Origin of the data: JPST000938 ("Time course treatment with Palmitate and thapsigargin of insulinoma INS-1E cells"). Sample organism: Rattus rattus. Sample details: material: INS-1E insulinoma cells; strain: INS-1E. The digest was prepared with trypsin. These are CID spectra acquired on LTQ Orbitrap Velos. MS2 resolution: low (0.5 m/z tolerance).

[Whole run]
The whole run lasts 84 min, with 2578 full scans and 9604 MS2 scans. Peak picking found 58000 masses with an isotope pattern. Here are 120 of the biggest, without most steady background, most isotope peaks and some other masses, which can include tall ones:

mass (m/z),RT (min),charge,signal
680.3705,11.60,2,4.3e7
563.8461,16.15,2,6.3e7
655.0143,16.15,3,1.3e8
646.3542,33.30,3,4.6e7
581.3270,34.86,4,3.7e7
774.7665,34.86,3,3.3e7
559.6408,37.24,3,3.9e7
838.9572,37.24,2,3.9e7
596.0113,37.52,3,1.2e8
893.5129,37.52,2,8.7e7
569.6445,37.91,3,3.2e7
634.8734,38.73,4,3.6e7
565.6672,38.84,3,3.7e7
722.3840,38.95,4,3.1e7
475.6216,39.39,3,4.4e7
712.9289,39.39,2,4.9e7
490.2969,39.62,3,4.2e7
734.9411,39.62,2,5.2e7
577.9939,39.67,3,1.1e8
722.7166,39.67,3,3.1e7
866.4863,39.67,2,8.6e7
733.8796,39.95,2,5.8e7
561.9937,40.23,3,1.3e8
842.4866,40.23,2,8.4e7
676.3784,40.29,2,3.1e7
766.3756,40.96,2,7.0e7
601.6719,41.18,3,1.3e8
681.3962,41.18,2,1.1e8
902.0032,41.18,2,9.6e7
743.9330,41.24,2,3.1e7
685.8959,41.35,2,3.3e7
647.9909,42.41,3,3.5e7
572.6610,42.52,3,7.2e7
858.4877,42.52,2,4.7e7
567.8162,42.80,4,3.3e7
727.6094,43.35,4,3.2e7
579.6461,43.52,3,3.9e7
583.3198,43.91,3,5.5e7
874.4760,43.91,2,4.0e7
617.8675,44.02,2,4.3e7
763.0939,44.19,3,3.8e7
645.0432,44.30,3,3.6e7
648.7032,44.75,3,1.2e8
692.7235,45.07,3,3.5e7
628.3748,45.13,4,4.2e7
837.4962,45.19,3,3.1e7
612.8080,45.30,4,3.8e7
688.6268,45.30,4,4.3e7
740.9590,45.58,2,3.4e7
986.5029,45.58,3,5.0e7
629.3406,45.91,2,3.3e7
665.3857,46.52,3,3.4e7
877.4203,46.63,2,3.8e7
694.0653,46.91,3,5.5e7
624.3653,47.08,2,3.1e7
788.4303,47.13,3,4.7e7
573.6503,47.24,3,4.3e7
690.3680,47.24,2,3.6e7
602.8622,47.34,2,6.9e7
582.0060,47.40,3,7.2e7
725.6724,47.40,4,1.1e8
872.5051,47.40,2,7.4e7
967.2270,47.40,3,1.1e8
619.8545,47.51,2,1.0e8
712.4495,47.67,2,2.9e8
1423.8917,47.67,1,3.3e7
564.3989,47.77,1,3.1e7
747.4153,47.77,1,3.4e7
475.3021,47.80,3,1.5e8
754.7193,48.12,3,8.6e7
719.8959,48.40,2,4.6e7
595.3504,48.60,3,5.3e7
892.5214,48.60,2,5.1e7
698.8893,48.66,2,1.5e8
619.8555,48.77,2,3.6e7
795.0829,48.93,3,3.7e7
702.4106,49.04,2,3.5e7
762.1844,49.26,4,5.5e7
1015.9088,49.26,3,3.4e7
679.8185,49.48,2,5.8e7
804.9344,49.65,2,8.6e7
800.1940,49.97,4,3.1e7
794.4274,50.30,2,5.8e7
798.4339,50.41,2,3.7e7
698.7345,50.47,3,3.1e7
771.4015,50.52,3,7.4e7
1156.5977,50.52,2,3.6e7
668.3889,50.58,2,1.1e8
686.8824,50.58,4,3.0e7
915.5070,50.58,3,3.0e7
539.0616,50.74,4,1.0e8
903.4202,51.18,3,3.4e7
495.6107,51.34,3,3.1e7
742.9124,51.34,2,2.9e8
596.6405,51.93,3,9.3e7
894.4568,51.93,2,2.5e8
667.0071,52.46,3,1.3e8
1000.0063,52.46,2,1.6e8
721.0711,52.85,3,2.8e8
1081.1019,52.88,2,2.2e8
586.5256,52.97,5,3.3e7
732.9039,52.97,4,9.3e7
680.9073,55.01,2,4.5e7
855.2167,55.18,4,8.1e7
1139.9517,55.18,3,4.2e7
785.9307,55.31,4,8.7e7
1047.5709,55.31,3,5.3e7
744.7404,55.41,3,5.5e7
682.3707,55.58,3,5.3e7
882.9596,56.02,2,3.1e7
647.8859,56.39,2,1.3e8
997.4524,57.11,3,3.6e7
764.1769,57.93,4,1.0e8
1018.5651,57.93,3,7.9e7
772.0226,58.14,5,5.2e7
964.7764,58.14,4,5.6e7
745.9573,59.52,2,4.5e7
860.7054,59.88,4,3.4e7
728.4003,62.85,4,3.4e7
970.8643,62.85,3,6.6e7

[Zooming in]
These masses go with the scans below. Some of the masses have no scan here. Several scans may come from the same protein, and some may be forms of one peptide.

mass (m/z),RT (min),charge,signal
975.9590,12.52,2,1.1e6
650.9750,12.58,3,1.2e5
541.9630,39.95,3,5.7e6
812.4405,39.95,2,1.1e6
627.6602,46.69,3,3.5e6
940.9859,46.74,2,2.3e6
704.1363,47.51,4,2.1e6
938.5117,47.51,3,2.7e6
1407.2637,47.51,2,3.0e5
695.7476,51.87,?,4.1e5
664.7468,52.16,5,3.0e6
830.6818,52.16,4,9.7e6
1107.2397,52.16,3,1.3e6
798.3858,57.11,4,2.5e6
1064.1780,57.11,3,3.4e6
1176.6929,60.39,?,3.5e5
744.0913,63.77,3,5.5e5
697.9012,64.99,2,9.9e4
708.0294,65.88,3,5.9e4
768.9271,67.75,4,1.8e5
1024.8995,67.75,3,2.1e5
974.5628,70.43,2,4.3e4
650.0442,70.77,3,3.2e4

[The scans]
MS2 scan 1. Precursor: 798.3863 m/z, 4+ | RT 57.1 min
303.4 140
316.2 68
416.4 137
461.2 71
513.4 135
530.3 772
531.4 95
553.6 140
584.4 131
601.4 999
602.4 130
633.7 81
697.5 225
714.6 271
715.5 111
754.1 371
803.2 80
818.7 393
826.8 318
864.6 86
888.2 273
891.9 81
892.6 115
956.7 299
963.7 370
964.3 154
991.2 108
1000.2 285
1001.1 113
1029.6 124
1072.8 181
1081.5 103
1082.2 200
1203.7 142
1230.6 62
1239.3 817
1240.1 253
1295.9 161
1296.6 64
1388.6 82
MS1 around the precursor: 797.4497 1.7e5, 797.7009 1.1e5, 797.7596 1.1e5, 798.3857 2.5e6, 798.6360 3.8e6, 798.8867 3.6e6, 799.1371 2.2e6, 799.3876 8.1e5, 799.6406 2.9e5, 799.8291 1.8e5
Top hit: [iTRAQ8plex]-AHFFLGQC[Carbamidomethyl]QLEM[Oxidation]ESYDEAIANLQR (confidence 0.99)
Peak identities:
| m/z | ion |
|---|---|
| 303.4 | y2 |
| 416.4 | y3 |
| 530.3 | y4 |
| 601.4 | y5 |
| 714.6 | y6 |
| 1029.6 | y9 |
| 963.7 | y16^2 |
| 513.4 | b2 |
| 461.2 | b5^2 |
| 553.6 | b7^2 |
| 633.7 | b8^2 |
| 754.1 | b10^2 |
| 818.7 | b11^2 |
| 891.9 | b12^2 |
| 956.7 | b13^2 |
| 1000.2 | b14^2 |
| 1081.5 | b15^2 |
| 1203.7 | b17^2 |
| 1239.3 | b18^2 |
| 1295.9 | b19^2 |
| 1388.6 | b21^2 |
| 584.4 | y5-17 |
| 991.2 | b14-18^2 |
| 1072.8 | b15-18^2 |
| 697.5 | y6-17 or b9^2 |
| 531.4 | y4 iso1 |
| 602.4 | y5 iso1 |
| 715.5 | y6 iso1 |

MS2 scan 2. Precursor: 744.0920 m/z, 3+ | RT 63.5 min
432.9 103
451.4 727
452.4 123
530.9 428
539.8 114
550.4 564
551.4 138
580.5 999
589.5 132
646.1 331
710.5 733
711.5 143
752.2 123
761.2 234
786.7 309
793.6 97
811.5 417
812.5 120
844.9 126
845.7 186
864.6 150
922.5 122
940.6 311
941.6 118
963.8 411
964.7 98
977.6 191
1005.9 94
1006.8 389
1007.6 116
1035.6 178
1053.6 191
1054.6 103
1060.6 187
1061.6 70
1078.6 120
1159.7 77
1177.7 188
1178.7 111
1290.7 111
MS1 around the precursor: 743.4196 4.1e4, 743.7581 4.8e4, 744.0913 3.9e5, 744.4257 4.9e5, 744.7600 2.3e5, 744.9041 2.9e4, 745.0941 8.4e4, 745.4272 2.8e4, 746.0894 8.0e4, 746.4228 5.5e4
Top hit: [iTRAQ8plex]-EVM[Oxidation]LALTVLETC[Carbamidomethyl]VK[iTRAQ8plex] (confidence 0.99)
Peak identities:
| m/z | ion |
|---|---|
| 451.4 | y1 |
| 550.4 | y2 |
| 811.5 | y4 |
| 940.6 | y5 |
| 1053.6 | y6 |
| 793.6 | b4 |
| 864.6 | b5 |
| 432.9 | b5^2 |
| 977.6 | b6 |
| 1078.6 | b7 |
| 539.8 | b7^2 |
| 1177.7 | b8 |
| 589.5 | b8^2 |
| 1290.7 | b9 |
| 646.1 | b9^2 |
| 761.2 | b11^2 |
| 922.5 | y5-18 |
| 1035.6 | y6-18 |
| 1060.6 | b7-18 |
| 530.9 | b7-18^2 |
| 1159.7 | b8-18 |
| 580.5 | b8-18^2 |
| 752.2 | b11-18^2 |
| 710.5 | y3 or b10^2 |
| 452.4 | y1 iso1 |
| 551.4 | y2 iso1 |
| 812.5 | y4 iso1 |
| 941.6 | y5 iso1 |
| 1054.6 | y6 iso1 |
| 1061.6 | b7-18 iso1 |
| 1178.7 | b8 iso1 |

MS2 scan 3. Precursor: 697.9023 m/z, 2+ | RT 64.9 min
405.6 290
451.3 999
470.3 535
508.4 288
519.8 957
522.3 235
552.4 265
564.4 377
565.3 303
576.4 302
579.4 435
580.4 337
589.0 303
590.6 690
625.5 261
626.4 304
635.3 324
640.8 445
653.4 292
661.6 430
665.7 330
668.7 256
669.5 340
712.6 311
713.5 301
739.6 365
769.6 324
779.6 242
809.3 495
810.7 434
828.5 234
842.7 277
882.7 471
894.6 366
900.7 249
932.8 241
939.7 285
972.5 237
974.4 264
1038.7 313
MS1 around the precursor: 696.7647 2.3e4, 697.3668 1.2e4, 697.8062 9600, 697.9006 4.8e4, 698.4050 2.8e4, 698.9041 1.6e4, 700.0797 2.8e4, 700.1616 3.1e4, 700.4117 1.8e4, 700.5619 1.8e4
Top hit: unidentified

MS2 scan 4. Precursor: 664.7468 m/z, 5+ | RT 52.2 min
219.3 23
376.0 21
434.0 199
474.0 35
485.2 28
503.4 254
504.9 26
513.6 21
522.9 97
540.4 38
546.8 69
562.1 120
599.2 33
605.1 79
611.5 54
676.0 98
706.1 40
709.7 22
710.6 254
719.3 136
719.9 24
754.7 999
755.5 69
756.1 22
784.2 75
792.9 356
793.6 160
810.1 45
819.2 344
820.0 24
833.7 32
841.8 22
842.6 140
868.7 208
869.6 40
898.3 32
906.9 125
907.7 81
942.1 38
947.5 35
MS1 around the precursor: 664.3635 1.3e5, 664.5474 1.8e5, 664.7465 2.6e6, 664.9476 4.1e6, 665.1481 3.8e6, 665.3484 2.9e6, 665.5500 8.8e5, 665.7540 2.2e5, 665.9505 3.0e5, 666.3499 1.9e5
Top hit: [iTRAQ8plex]-EK[iTRAQ8plex]PEEESFVEPAW[Dioxidation]LVQLQHVER (confidence 0.85)
Peak identities:
| m/z | ion |
|---|---|
| 540.4 | y4 |
| 504.9 | y8^2 |
| 706.1 | y11^2 |
| 754.7 | y12^2 |
| 503.4 | y12^3 |
| 819.2 | y13^2 |
| 868.7 | y14^2 |
| 942.1 | y15^2 |
| 434.0 | b2^2 |
| 611.5 | b5^2 |
| 676.0 | b6^2 |
| 719.3 | b7^2 |
| 792.9 | b8^2 |
| 842.6 | b9^2 |
| 906.9 | b10^2 |
| 710.6 | b7-18^2 |

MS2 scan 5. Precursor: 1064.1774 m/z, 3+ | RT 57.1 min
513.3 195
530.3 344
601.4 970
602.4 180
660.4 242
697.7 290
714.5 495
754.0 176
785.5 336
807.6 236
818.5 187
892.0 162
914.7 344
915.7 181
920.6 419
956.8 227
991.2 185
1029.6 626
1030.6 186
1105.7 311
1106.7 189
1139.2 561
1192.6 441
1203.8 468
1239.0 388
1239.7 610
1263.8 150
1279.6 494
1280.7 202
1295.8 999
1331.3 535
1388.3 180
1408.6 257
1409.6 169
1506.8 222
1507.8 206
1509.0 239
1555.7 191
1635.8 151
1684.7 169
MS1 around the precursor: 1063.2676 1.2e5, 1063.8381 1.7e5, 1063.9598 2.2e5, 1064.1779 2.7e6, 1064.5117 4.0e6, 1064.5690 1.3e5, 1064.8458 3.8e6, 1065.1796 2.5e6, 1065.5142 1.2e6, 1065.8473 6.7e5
The same neutral mass as scan 1, in a different charge state and at about the same time. Recurring here: that scan's b17^2, b18^2, b19^2, b21^2, y4, y5, y6 and y9.
Top hit: [iTRAQ8plex]-AHFFLGQC[Carbamidomethyl]QLEM[Oxidation]ESYDEAIANLQR (confidence 0.99)
Peak identities:
| m/z | ion |
|---|---|
| 530.3 | y4 |
| 601.4 | y5 |
| 714.5 | y6 |
| 785.5 | y7 |
| 914.7 | y8 |
| 1029.6 | y9 |
| 1192.6 | y10 |
| 1279.6 | y11 |
| 1555.7 | y13 |
| 1684.7 | y14 |
| 660.4 | b3 |
| 807.6 | b4 |
| 920.6 | b5 |
| 1105.7 | b7 |
| 697.7 | b9^2 |
| 1506.8 | b10 |
| 754.0 | b10^2 |
| 1635.8 | b11 |
| 818.5 | b11^2 |
| 892.0 | b12^2 |
| 956.8 | b13^2 |
| 1139.2 | b16^2 |
| 1203.8 | b17^2 |
| 1239.0 | b18^2 |
| 1295.8 | b19^2 |
| 1331.3 | b20^2 |
| 1388.3 | b21^2 |
| 1509.0 | b23^2 |
| 991.2 | b14-18^2 |
| 513.3 | b2 or y4-17 |
| 1408.6 | y12 or y23^2 |
| 602.4 | y5 iso1 |
| 915.7 | y8 iso1 |
| 1030.6 | y9 iso1 |
| 1106.7 | b7 iso1 |
| 1280.7 | y11 iso1 |
| 1507.8 | b10 iso1 |

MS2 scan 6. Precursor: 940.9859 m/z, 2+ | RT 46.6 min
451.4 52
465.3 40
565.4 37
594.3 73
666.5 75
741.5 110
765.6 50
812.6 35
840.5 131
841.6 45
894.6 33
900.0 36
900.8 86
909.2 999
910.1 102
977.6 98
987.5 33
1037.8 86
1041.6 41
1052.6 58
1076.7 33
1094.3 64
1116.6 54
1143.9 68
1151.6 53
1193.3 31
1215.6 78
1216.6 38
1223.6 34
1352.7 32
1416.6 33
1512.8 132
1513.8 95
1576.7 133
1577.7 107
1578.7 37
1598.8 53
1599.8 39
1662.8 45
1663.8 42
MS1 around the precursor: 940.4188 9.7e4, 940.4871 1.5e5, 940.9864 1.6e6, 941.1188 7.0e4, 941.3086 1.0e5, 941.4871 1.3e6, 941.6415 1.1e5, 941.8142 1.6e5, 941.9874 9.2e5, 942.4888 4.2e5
Top hit: [iTRAQ8plex]-C[Carbamidomethyl]EFVM[Oxidation]EVTNK[iTRAQ8plex] (confidence 0.99)
Peak identities:
| m/z | ion |
|---|---|
| 451.4 | y1 |
| 565.4 | y2 |
| 666.5 | y3 |
| 765.6 | y4 |
| 894.6 | y5 |
| 1041.6 | y6 |
| 465.3 | b1 |
| 594.3 | b2 |
| 741.5 | b3 |
| 840.5 | b4 |
| 987.5 | b5 |
| 1116.6 | b6 |
| 1215.6 | b7 |
| 812.6 | a4 |
| 841.6 | b4 iso1 |
| 1216.6 | b7 iso1 |

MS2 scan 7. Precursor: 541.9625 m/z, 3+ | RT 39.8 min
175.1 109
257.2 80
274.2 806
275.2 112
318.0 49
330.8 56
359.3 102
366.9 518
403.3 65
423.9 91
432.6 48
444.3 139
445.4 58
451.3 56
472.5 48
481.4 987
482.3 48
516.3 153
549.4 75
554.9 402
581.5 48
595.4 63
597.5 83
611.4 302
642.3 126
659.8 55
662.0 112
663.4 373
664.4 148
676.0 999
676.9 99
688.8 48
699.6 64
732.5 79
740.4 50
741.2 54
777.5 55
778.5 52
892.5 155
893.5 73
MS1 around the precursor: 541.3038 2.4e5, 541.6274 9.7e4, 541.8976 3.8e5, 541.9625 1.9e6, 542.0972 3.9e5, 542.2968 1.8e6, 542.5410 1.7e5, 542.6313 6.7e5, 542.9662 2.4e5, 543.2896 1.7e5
Top hit: [iTRAQ8plex]-RVGDNDFLEVR (confidence 0.99)
Peak identities:
| m/z | ion |
|---|---|
| 175.1 | y1 |
| 274.2 | y2 |
| 403.3 | y3 |
| 516.3 | y4 |
| 663.4 | y5 |
| 892.5 | y7 |
| 732.5 | b4 |
| 366.9 | b4^2 |
| 423.9 | b5^2 |
| 481.4 | b6^2 |
| 554.9 | b7^2 |
| 611.4 | b8^2 |
| 676.0 | b9^2 |
| 257.2 | y2-17 |
| 472.5 | b6-18^2 |
| 664.4 | y5 iso1 |
| 893.5 | y7 iso1 |

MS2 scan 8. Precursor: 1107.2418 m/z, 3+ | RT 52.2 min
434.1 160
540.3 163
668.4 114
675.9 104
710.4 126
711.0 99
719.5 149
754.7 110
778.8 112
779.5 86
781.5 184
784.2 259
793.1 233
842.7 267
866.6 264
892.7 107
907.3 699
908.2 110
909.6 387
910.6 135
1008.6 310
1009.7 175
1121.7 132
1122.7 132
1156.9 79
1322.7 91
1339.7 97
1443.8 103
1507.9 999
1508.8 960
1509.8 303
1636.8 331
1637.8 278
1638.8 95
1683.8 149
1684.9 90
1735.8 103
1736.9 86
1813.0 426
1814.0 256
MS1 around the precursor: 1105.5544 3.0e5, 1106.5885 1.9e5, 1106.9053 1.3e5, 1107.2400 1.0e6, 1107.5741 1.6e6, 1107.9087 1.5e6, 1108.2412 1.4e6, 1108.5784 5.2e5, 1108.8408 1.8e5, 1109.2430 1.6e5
Same neutral mass as scan 4, at another charge and at about the same time. Recurring here: that scan's b6^2, b7^2, b8^2, b9^2, b10^2, y4 and y12^2.
Top hit: [iTRAQ8plex]-EK[iTRAQ8plex]PEEESFVEPAW[Dioxidation]LVQLQHVER (confidence 0.90)
Peak identities:
| m/z | ion |
|---|---|
| 540.3 | y4 |
| 668.4 | y5 |
| 781.5 | y6 |
| 909.6 | y7 |
| 1008.6 | y8 |
| 1121.7 | y9 |
| 1339.7 | y10 |
| 1507.9 | y12 |
| 754.7 | y12^2 |
| 1636.8 | y13 |
| 1735.8 | y14 |
| 1443.8 | y21^2 |
| 866.6 | b2 |
| 675.9 | b6^2 |
| 719.5 | b7^2 |
| 793.1 | b8^2 |
| 1683.8 | b9 |
| 842.7 | b9^2 |
| 1813.0 | b10 |
| 907.3 | b10^2 |
| 1156.9 | b14^2 |
| 434.1 | b1 or b2^2 |
| 910.6 | y7 iso1 |
| 1009.7 | y8 iso1 |
| 1637.8 | y13 iso1 |
| 1684.9 | b9 iso1 |
| 1736.9 | y14 iso1 |
| 1814.0 | b10 iso1 |

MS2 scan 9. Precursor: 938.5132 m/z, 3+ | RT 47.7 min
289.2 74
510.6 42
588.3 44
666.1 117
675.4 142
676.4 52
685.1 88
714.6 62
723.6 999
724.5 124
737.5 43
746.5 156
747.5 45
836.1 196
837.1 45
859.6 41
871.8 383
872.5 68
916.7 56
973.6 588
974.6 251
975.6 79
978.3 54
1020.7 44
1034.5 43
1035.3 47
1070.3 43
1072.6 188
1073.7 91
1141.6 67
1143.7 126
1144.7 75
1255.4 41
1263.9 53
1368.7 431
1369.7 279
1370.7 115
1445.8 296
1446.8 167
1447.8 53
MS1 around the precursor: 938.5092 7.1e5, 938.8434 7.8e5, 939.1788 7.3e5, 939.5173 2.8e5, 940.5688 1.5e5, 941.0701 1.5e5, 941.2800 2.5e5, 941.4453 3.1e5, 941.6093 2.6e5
Top hit: [iTRAQ8plex]-K[iTRAQ8plex]TVTYEDPQAVGGLASALDNR (confidence 0.99)
Peak identities:
| m/z | ion |
|---|---|
| 289.2 | y2 |
| 588.3 | y5 |
| 675.4 | y6 |
| 746.5 | y7 |
| 859.6 | y8 |
| 916.7 | y9 |
| 973.6 | y10 |
| 1072.6 | y11 |
| 1143.7 | y12 |
| 1368.7 | y14 |
| 685.1 | y14^2 |
| 737.5 | b1 |
| 666.1 | b6^2 |
| 1445.8 | b7 |
| 723.6 | b7^2 |
| 836.1 | b9^2 |
| 871.8 | b10^2 |
| 978.3 | b13^2 |
| 1034.5 | b14^2 |
| 1070.3 | b15^2 |
| 1020.7 | b4-18 |
| 676.4 | y6 iso1 |
| 747.5 | y7 iso1 |
| 974.6 | y10 iso1 |
| 1073.7 | y11 iso1 |
| 1144.7 | y12 iso1 |
| 1369.7 | y14 iso1 |
| 1446.8 | b7 iso1 |

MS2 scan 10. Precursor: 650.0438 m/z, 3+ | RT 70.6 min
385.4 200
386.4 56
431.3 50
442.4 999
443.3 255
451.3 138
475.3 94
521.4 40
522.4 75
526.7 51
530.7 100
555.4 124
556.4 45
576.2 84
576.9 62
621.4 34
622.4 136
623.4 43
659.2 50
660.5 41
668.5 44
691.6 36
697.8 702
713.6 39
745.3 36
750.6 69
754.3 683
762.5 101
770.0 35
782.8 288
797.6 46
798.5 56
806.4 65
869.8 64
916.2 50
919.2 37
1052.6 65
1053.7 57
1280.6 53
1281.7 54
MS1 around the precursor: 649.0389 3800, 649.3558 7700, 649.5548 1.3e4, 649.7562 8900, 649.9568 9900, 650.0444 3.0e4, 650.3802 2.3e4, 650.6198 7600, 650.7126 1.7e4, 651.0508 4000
Top hit: [iTRAQ8plex]-GIFPEGFVELLGPLR (confidence 0.99)
Peak identities:
| m/z | ion |
|---|---|
| 385.4 | y3 |
| 442.4 | y4 |
| 555.4 | y5 |
| 668.5 | y6 |
| 797.6 | y7 |
| 522.4 | y9^2 |
| 475.3 | b2 |
| 622.4 | b3 |
| 1052.6 | b7 |
| 526.7 | b7^2 |
| 576.2 | b8^2 |
| 1280.6 | b9 |
| 697.8 | b10^2 |
| 754.3 | b11^2 |
| 782.8 | b12^2 |
| 386.4 | y3 iso1 |
| 443.3 | y4 iso1 |
| 556.4 | y5 iso1 |
| 623.4 | b3 iso1 |
| 1281.7 | b9 iso1 |

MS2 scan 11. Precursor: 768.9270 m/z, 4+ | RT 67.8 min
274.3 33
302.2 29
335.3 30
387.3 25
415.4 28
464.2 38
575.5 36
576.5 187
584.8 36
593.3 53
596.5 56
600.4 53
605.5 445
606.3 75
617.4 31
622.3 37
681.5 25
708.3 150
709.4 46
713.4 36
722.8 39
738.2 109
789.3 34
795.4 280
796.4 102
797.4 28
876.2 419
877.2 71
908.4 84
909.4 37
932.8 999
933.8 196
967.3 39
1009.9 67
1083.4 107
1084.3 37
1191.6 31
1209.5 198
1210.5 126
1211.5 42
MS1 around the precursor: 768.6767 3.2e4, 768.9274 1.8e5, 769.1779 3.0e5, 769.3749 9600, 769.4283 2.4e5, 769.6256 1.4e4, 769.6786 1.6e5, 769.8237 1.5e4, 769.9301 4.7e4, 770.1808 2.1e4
Top hit: [iTRAQ8plex]-TLSLK[iTRAQ8plex]PLLFEIPGFLSDEEC[Carbamidomethyl]R (confidence 0.99)
Peak identities:
| m/z | ion |
|---|---|
| 335.3 | y2 |
| 464.2 | y3 |
| 593.3 | y4 |
| 708.3 | y5 |
| 795.4 | y6 |
| 908.4 | y7 |
| 1209.5 | y10 |
| 605.5 | y10^2 |
| 576.5 | b5^2 |
| 681.5 | b7^2 |
| 738.2 | b8^2 |
| 876.2 | b10^2 |
| 932.8 | b11^2 |
| 1009.9 | b13^2 |
| 1083.4 | b14^2 |
| 1191.6 | y10-18 |
| 596.5 | y10-18^2 |
| 709.4 | y5 iso1 |
| 796.4 | y6 iso1 |
| 909.4 | y7 iso1 |
| 1210.5 | y10 iso1 |

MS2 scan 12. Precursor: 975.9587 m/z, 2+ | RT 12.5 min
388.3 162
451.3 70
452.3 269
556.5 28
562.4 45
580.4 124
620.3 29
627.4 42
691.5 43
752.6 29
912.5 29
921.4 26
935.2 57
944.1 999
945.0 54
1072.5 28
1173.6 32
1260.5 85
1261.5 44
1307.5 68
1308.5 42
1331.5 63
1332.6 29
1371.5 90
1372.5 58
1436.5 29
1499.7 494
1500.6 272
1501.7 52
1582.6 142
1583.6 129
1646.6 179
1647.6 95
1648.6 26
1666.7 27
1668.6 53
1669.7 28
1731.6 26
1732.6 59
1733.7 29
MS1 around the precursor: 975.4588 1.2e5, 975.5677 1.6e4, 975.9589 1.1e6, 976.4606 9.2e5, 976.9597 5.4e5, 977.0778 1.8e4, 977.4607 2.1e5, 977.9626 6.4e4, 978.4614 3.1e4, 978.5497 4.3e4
Top hit: [iTRAQ8plex]-M[Oxidation]PAASTC[Carbamidomethyl]C[Carbamidomethyl]GDEK[iTRAQ8plex] (confidence 0.99)
Peak identities:
| m/z | ion |
|---|---|
| 451.3 | y1 |
| 580.4 | y2 |
| 752.6 | y4 |
| 912.5 | y5 |
| 1072.5 | y6 |
| 1173.6 | y7 |
| 1260.5 | y8 |
| 1331.5 | y9 |
| 1499.7 | y11 |
| 452.3 | b1 |
| 620.3 | b3 |
| 691.5 | b4 |
| 1371.5 | b10 |
| 1500.6 | b11 |
| 562.4 | y2-18 |
| 1261.5 | y8 iso1 |
| 1332.6 | y9 iso1 |
| 1372.5 | b10 iso1 |
| 1501.7 | b11 iso1 |

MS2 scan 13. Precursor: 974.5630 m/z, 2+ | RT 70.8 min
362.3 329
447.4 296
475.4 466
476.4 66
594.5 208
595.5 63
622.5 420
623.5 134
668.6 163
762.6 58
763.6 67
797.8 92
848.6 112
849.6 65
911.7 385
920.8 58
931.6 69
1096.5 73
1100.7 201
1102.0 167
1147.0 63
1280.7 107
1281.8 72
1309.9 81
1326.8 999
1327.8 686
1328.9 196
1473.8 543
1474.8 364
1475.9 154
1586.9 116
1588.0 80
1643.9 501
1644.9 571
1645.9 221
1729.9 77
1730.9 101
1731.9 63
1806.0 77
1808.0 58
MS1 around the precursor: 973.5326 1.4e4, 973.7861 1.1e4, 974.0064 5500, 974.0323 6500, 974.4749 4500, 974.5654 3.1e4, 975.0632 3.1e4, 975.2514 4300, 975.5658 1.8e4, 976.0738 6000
Same neutral mass as scan 10, at another charge and at about the same time. Shared peaks include that scan's b2, b3, b9 and y6.
Top hit: [iTRAQ8plex]-GIFPEGFVELLGPLR (confidence 0.90)
Peak identities:
| m/z | ion |
|---|---|
| 668.6 | y6 |
| 1100.7 | y10 |
| 1326.8 | y12 |
| 1473.8 | y13 |
| 1586.9 | y14 |
| 362.3 | b1 |
| 475.4 | b2 |
| 622.5 | b3 |
| 848.6 | b5 |
| 1280.7 | b9 |
| 447.4 | a2 |
| 594.5 | a3 |
| 476.4 | b2 iso1 |
| 623.5 | b3 iso1 |
| 849.6 | b5 iso1 |
| 1281.8 | b9 iso1 |
| 1327.8 | y12 iso1 |
| 1474.8 | y13 iso1 |
| 1588.0 | y14 iso1 |

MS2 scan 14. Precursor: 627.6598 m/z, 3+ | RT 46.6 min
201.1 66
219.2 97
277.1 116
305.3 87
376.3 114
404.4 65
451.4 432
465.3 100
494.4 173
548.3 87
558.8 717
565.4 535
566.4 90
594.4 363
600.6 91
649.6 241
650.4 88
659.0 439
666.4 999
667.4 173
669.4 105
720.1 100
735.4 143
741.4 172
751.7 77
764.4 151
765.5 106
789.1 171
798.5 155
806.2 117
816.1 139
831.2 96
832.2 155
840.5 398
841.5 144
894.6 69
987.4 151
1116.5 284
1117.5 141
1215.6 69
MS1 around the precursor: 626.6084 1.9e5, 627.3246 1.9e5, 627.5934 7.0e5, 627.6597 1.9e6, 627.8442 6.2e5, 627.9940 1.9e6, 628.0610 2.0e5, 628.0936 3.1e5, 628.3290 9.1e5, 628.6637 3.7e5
The same neutral mass as scan 6, in a different charge state and at about the same time. The peaks in common include that scan's b5, b6, b7, y1, y2, y3, y4 and y5.
Top hit: [iTRAQ8plex]-C[Carbamidomethyl]EFVM[Oxidation]EVTNK[iTRAQ8plex] (confidence 0.99)
Peak identities:
| m/z | ion |
|---|---|
| 451.4 | y1 |
| 565.4 | y2 |
| 666.4 | y3 |
| 765.5 | y4 |
| 894.6 | y5 |
| 465.3 | b1 |
| 594.4 | b2 |
| 741.4 | b3 |
| 840.5 | b4 |
| 987.4 | b5 |
| 494.4 | b5^2 |
| 1116.5 | b6 |
| 558.8 | b6^2 |
| 1215.6 | b7 |
| 659.0 | b8^2 |
| 548.3 | y2-17 |
| 667.4 | y3 iso1 |
| 841.5 | b4 iso1 |
| 1117.5 | b6 iso1 |

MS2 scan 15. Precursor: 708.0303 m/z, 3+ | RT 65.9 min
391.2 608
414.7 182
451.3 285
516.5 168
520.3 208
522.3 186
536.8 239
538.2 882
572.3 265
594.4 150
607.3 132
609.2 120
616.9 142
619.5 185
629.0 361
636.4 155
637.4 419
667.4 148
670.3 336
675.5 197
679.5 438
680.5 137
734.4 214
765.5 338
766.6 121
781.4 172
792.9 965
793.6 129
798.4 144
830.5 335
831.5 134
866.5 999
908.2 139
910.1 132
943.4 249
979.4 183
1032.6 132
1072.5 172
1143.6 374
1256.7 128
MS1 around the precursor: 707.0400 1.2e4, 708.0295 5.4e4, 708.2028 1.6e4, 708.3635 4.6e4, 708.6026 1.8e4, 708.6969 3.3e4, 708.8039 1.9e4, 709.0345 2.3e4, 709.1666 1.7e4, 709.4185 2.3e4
Top hit: [iTRAQ8plex]-GSW[Dioxidation]YIEALTQVFSER (confidence 0.85)
Peak identities:
| m/z | ion |
|---|---|
| 391.2 | y3 |
| 538.2 | y4 |
| 637.4 | y5 |
| 765.5 | y6 |
| 979.4 | y8 |
| 667.4 | b3 |
| 830.5 | b4 |
| 943.4 | b5 |
| 1072.5 | b6 |
| 536.8 | b6^2 |
| 1143.6 | b7 |
| 572.3 | b7^2 |
| 1256.7 | b8 |
| 629.0 | b8^2 |
| 679.5 | b9^2 |
| 792.9 | b11^2 |
| 910.1 | b13^2 |
| 520.3 | y4-18 |
| 1032.6 | y9-18 |
| 670.3 | b9-18^2 |
| 734.4 | b10-18^2 |
| 866.5 | b12^2 or y7 |
| 766.6 | y6 iso1 |
| 831.5 | b4 iso1 |

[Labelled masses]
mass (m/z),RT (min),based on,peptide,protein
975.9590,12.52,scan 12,[iTRAQ8plex]-M[Oxidation]PAASTC[Carbamidomethyl]C[Carbamidomethyl]GDEK[iTRAQ8plex],Sec16a
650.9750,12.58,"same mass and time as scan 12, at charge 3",[iTRAQ8plex]-M[Oxidation]PAASTC[Carbamidomethyl]C[Carbamidomethyl]GDEK[iTRAQ8plex],Sec16a
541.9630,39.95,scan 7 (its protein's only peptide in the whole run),[iTRAQ8plex]-RVGDNDFLEVR,Gtpbp1 (rests on one peptide)
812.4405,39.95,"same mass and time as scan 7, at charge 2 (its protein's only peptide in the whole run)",[iTRAQ8plex]-RVGDNDFLEVR,Gtpbp1 (rests on one peptide)
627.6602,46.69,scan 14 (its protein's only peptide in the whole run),[iTRAQ8plex]-C[Carbamidomethyl]EFVM[Oxidation]EVTNK[iTRAQ8plex],Ugp2 (rests on one peptide)
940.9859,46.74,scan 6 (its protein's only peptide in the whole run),[iTRAQ8plex]-C[Carbamidomethyl]EFVM[Oxidation]EVTNK[iTRAQ8plex],Ugp2 (rests on one peptide)
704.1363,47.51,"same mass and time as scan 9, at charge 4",[iTRAQ8plex]-K[iTRAQ8plex]TVTYEDPQAVGGLASALDNR,Tom1l2
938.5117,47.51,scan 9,[iTRAQ8plex]-K[iTRAQ8plex]TVTYEDPQAVGGLASALDNR,Tom1l2
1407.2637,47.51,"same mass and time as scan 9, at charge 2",[iTRAQ8plex]-K[iTRAQ8plex]TVTYEDPQAVGGLASALDNR,Tom1l2
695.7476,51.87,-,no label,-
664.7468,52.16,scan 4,[iTRAQ8plex]-EK[iTRAQ8plex]PEEESFVEPAW[Dioxidation]LVQLQHVER,Sec16a
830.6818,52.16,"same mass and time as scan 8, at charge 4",[iTRAQ8plex]-EK[iTRAQ8plex]PEEESFVEPAW[Dioxidation]LVQLQHVER,Sec16a
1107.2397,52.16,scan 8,[iTRAQ8plex]-EK[iTRAQ8plex]PEEESFVEPAW[Dioxidation]LVQLQHVER,Sec16a
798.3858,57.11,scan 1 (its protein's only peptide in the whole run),[iTRAQ8plex]-AHFFLGQC[Carbamidomethyl]QLEM[Oxidation]ESYDEAIANLQR,Stub1 (rests on one peptide)
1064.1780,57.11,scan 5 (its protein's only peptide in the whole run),[iTRAQ8plex]-AHFFLGQC[Carbamidomethyl]QLEM[Oxidation]ESYDEAIANLQR,Stub1 (rests on one peptide)
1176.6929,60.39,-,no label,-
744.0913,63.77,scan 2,[iTRAQ8plex]-EVM[Oxidation]LALTVLETC[Carbamidomethyl]VK[iTRAQ8plex],Tom1l2
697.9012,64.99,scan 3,no label,-
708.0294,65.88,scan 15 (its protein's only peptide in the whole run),[iTRAQ8plex]-GSW[Dioxidation]YIEALTQVFSER,Casp2 (rests on one peptide)
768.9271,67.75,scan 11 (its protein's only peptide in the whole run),[iTRAQ8plex]-TLSLK[iTRAQ8plex]PLLFEIPGFLSDEEC[Carbamidomethyl]R,P4htm (rests on one peptide)
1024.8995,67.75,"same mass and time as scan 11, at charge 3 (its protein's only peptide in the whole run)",[iTRAQ8plex]-TLSLK[iTRAQ8plex]PLLFEIPGFLSDEEC[Carbamidomethyl]R,P4htm (rests on one peptide)
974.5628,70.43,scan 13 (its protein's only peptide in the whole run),[iTRAQ8plex]-GIFPEGFVELLGPLR,Dnmbp (rests on one peptide)
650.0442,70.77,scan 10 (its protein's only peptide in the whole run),[iTRAQ8plex]-GIFPEGFVELLGPLR,Dnmbp (rests on one peptide)

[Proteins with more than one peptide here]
- Scans 2 and 9: 2 peptides of Target of myb1 like 2 membrane trafficking protein (Tom1l2, A0A8I5ZP70, Rattus norvegicus). These scans cover residues 66-79 and 400-420 of its 528 residues.
- Scans 4, 8 and 12: 2 peptides of Protein transport protein sec16 (Sec16a, A0A8I5ZTA3, Rattus norvegicus). These scans cover residues 1689-1700 and 1867-1888 of its 2366 residues.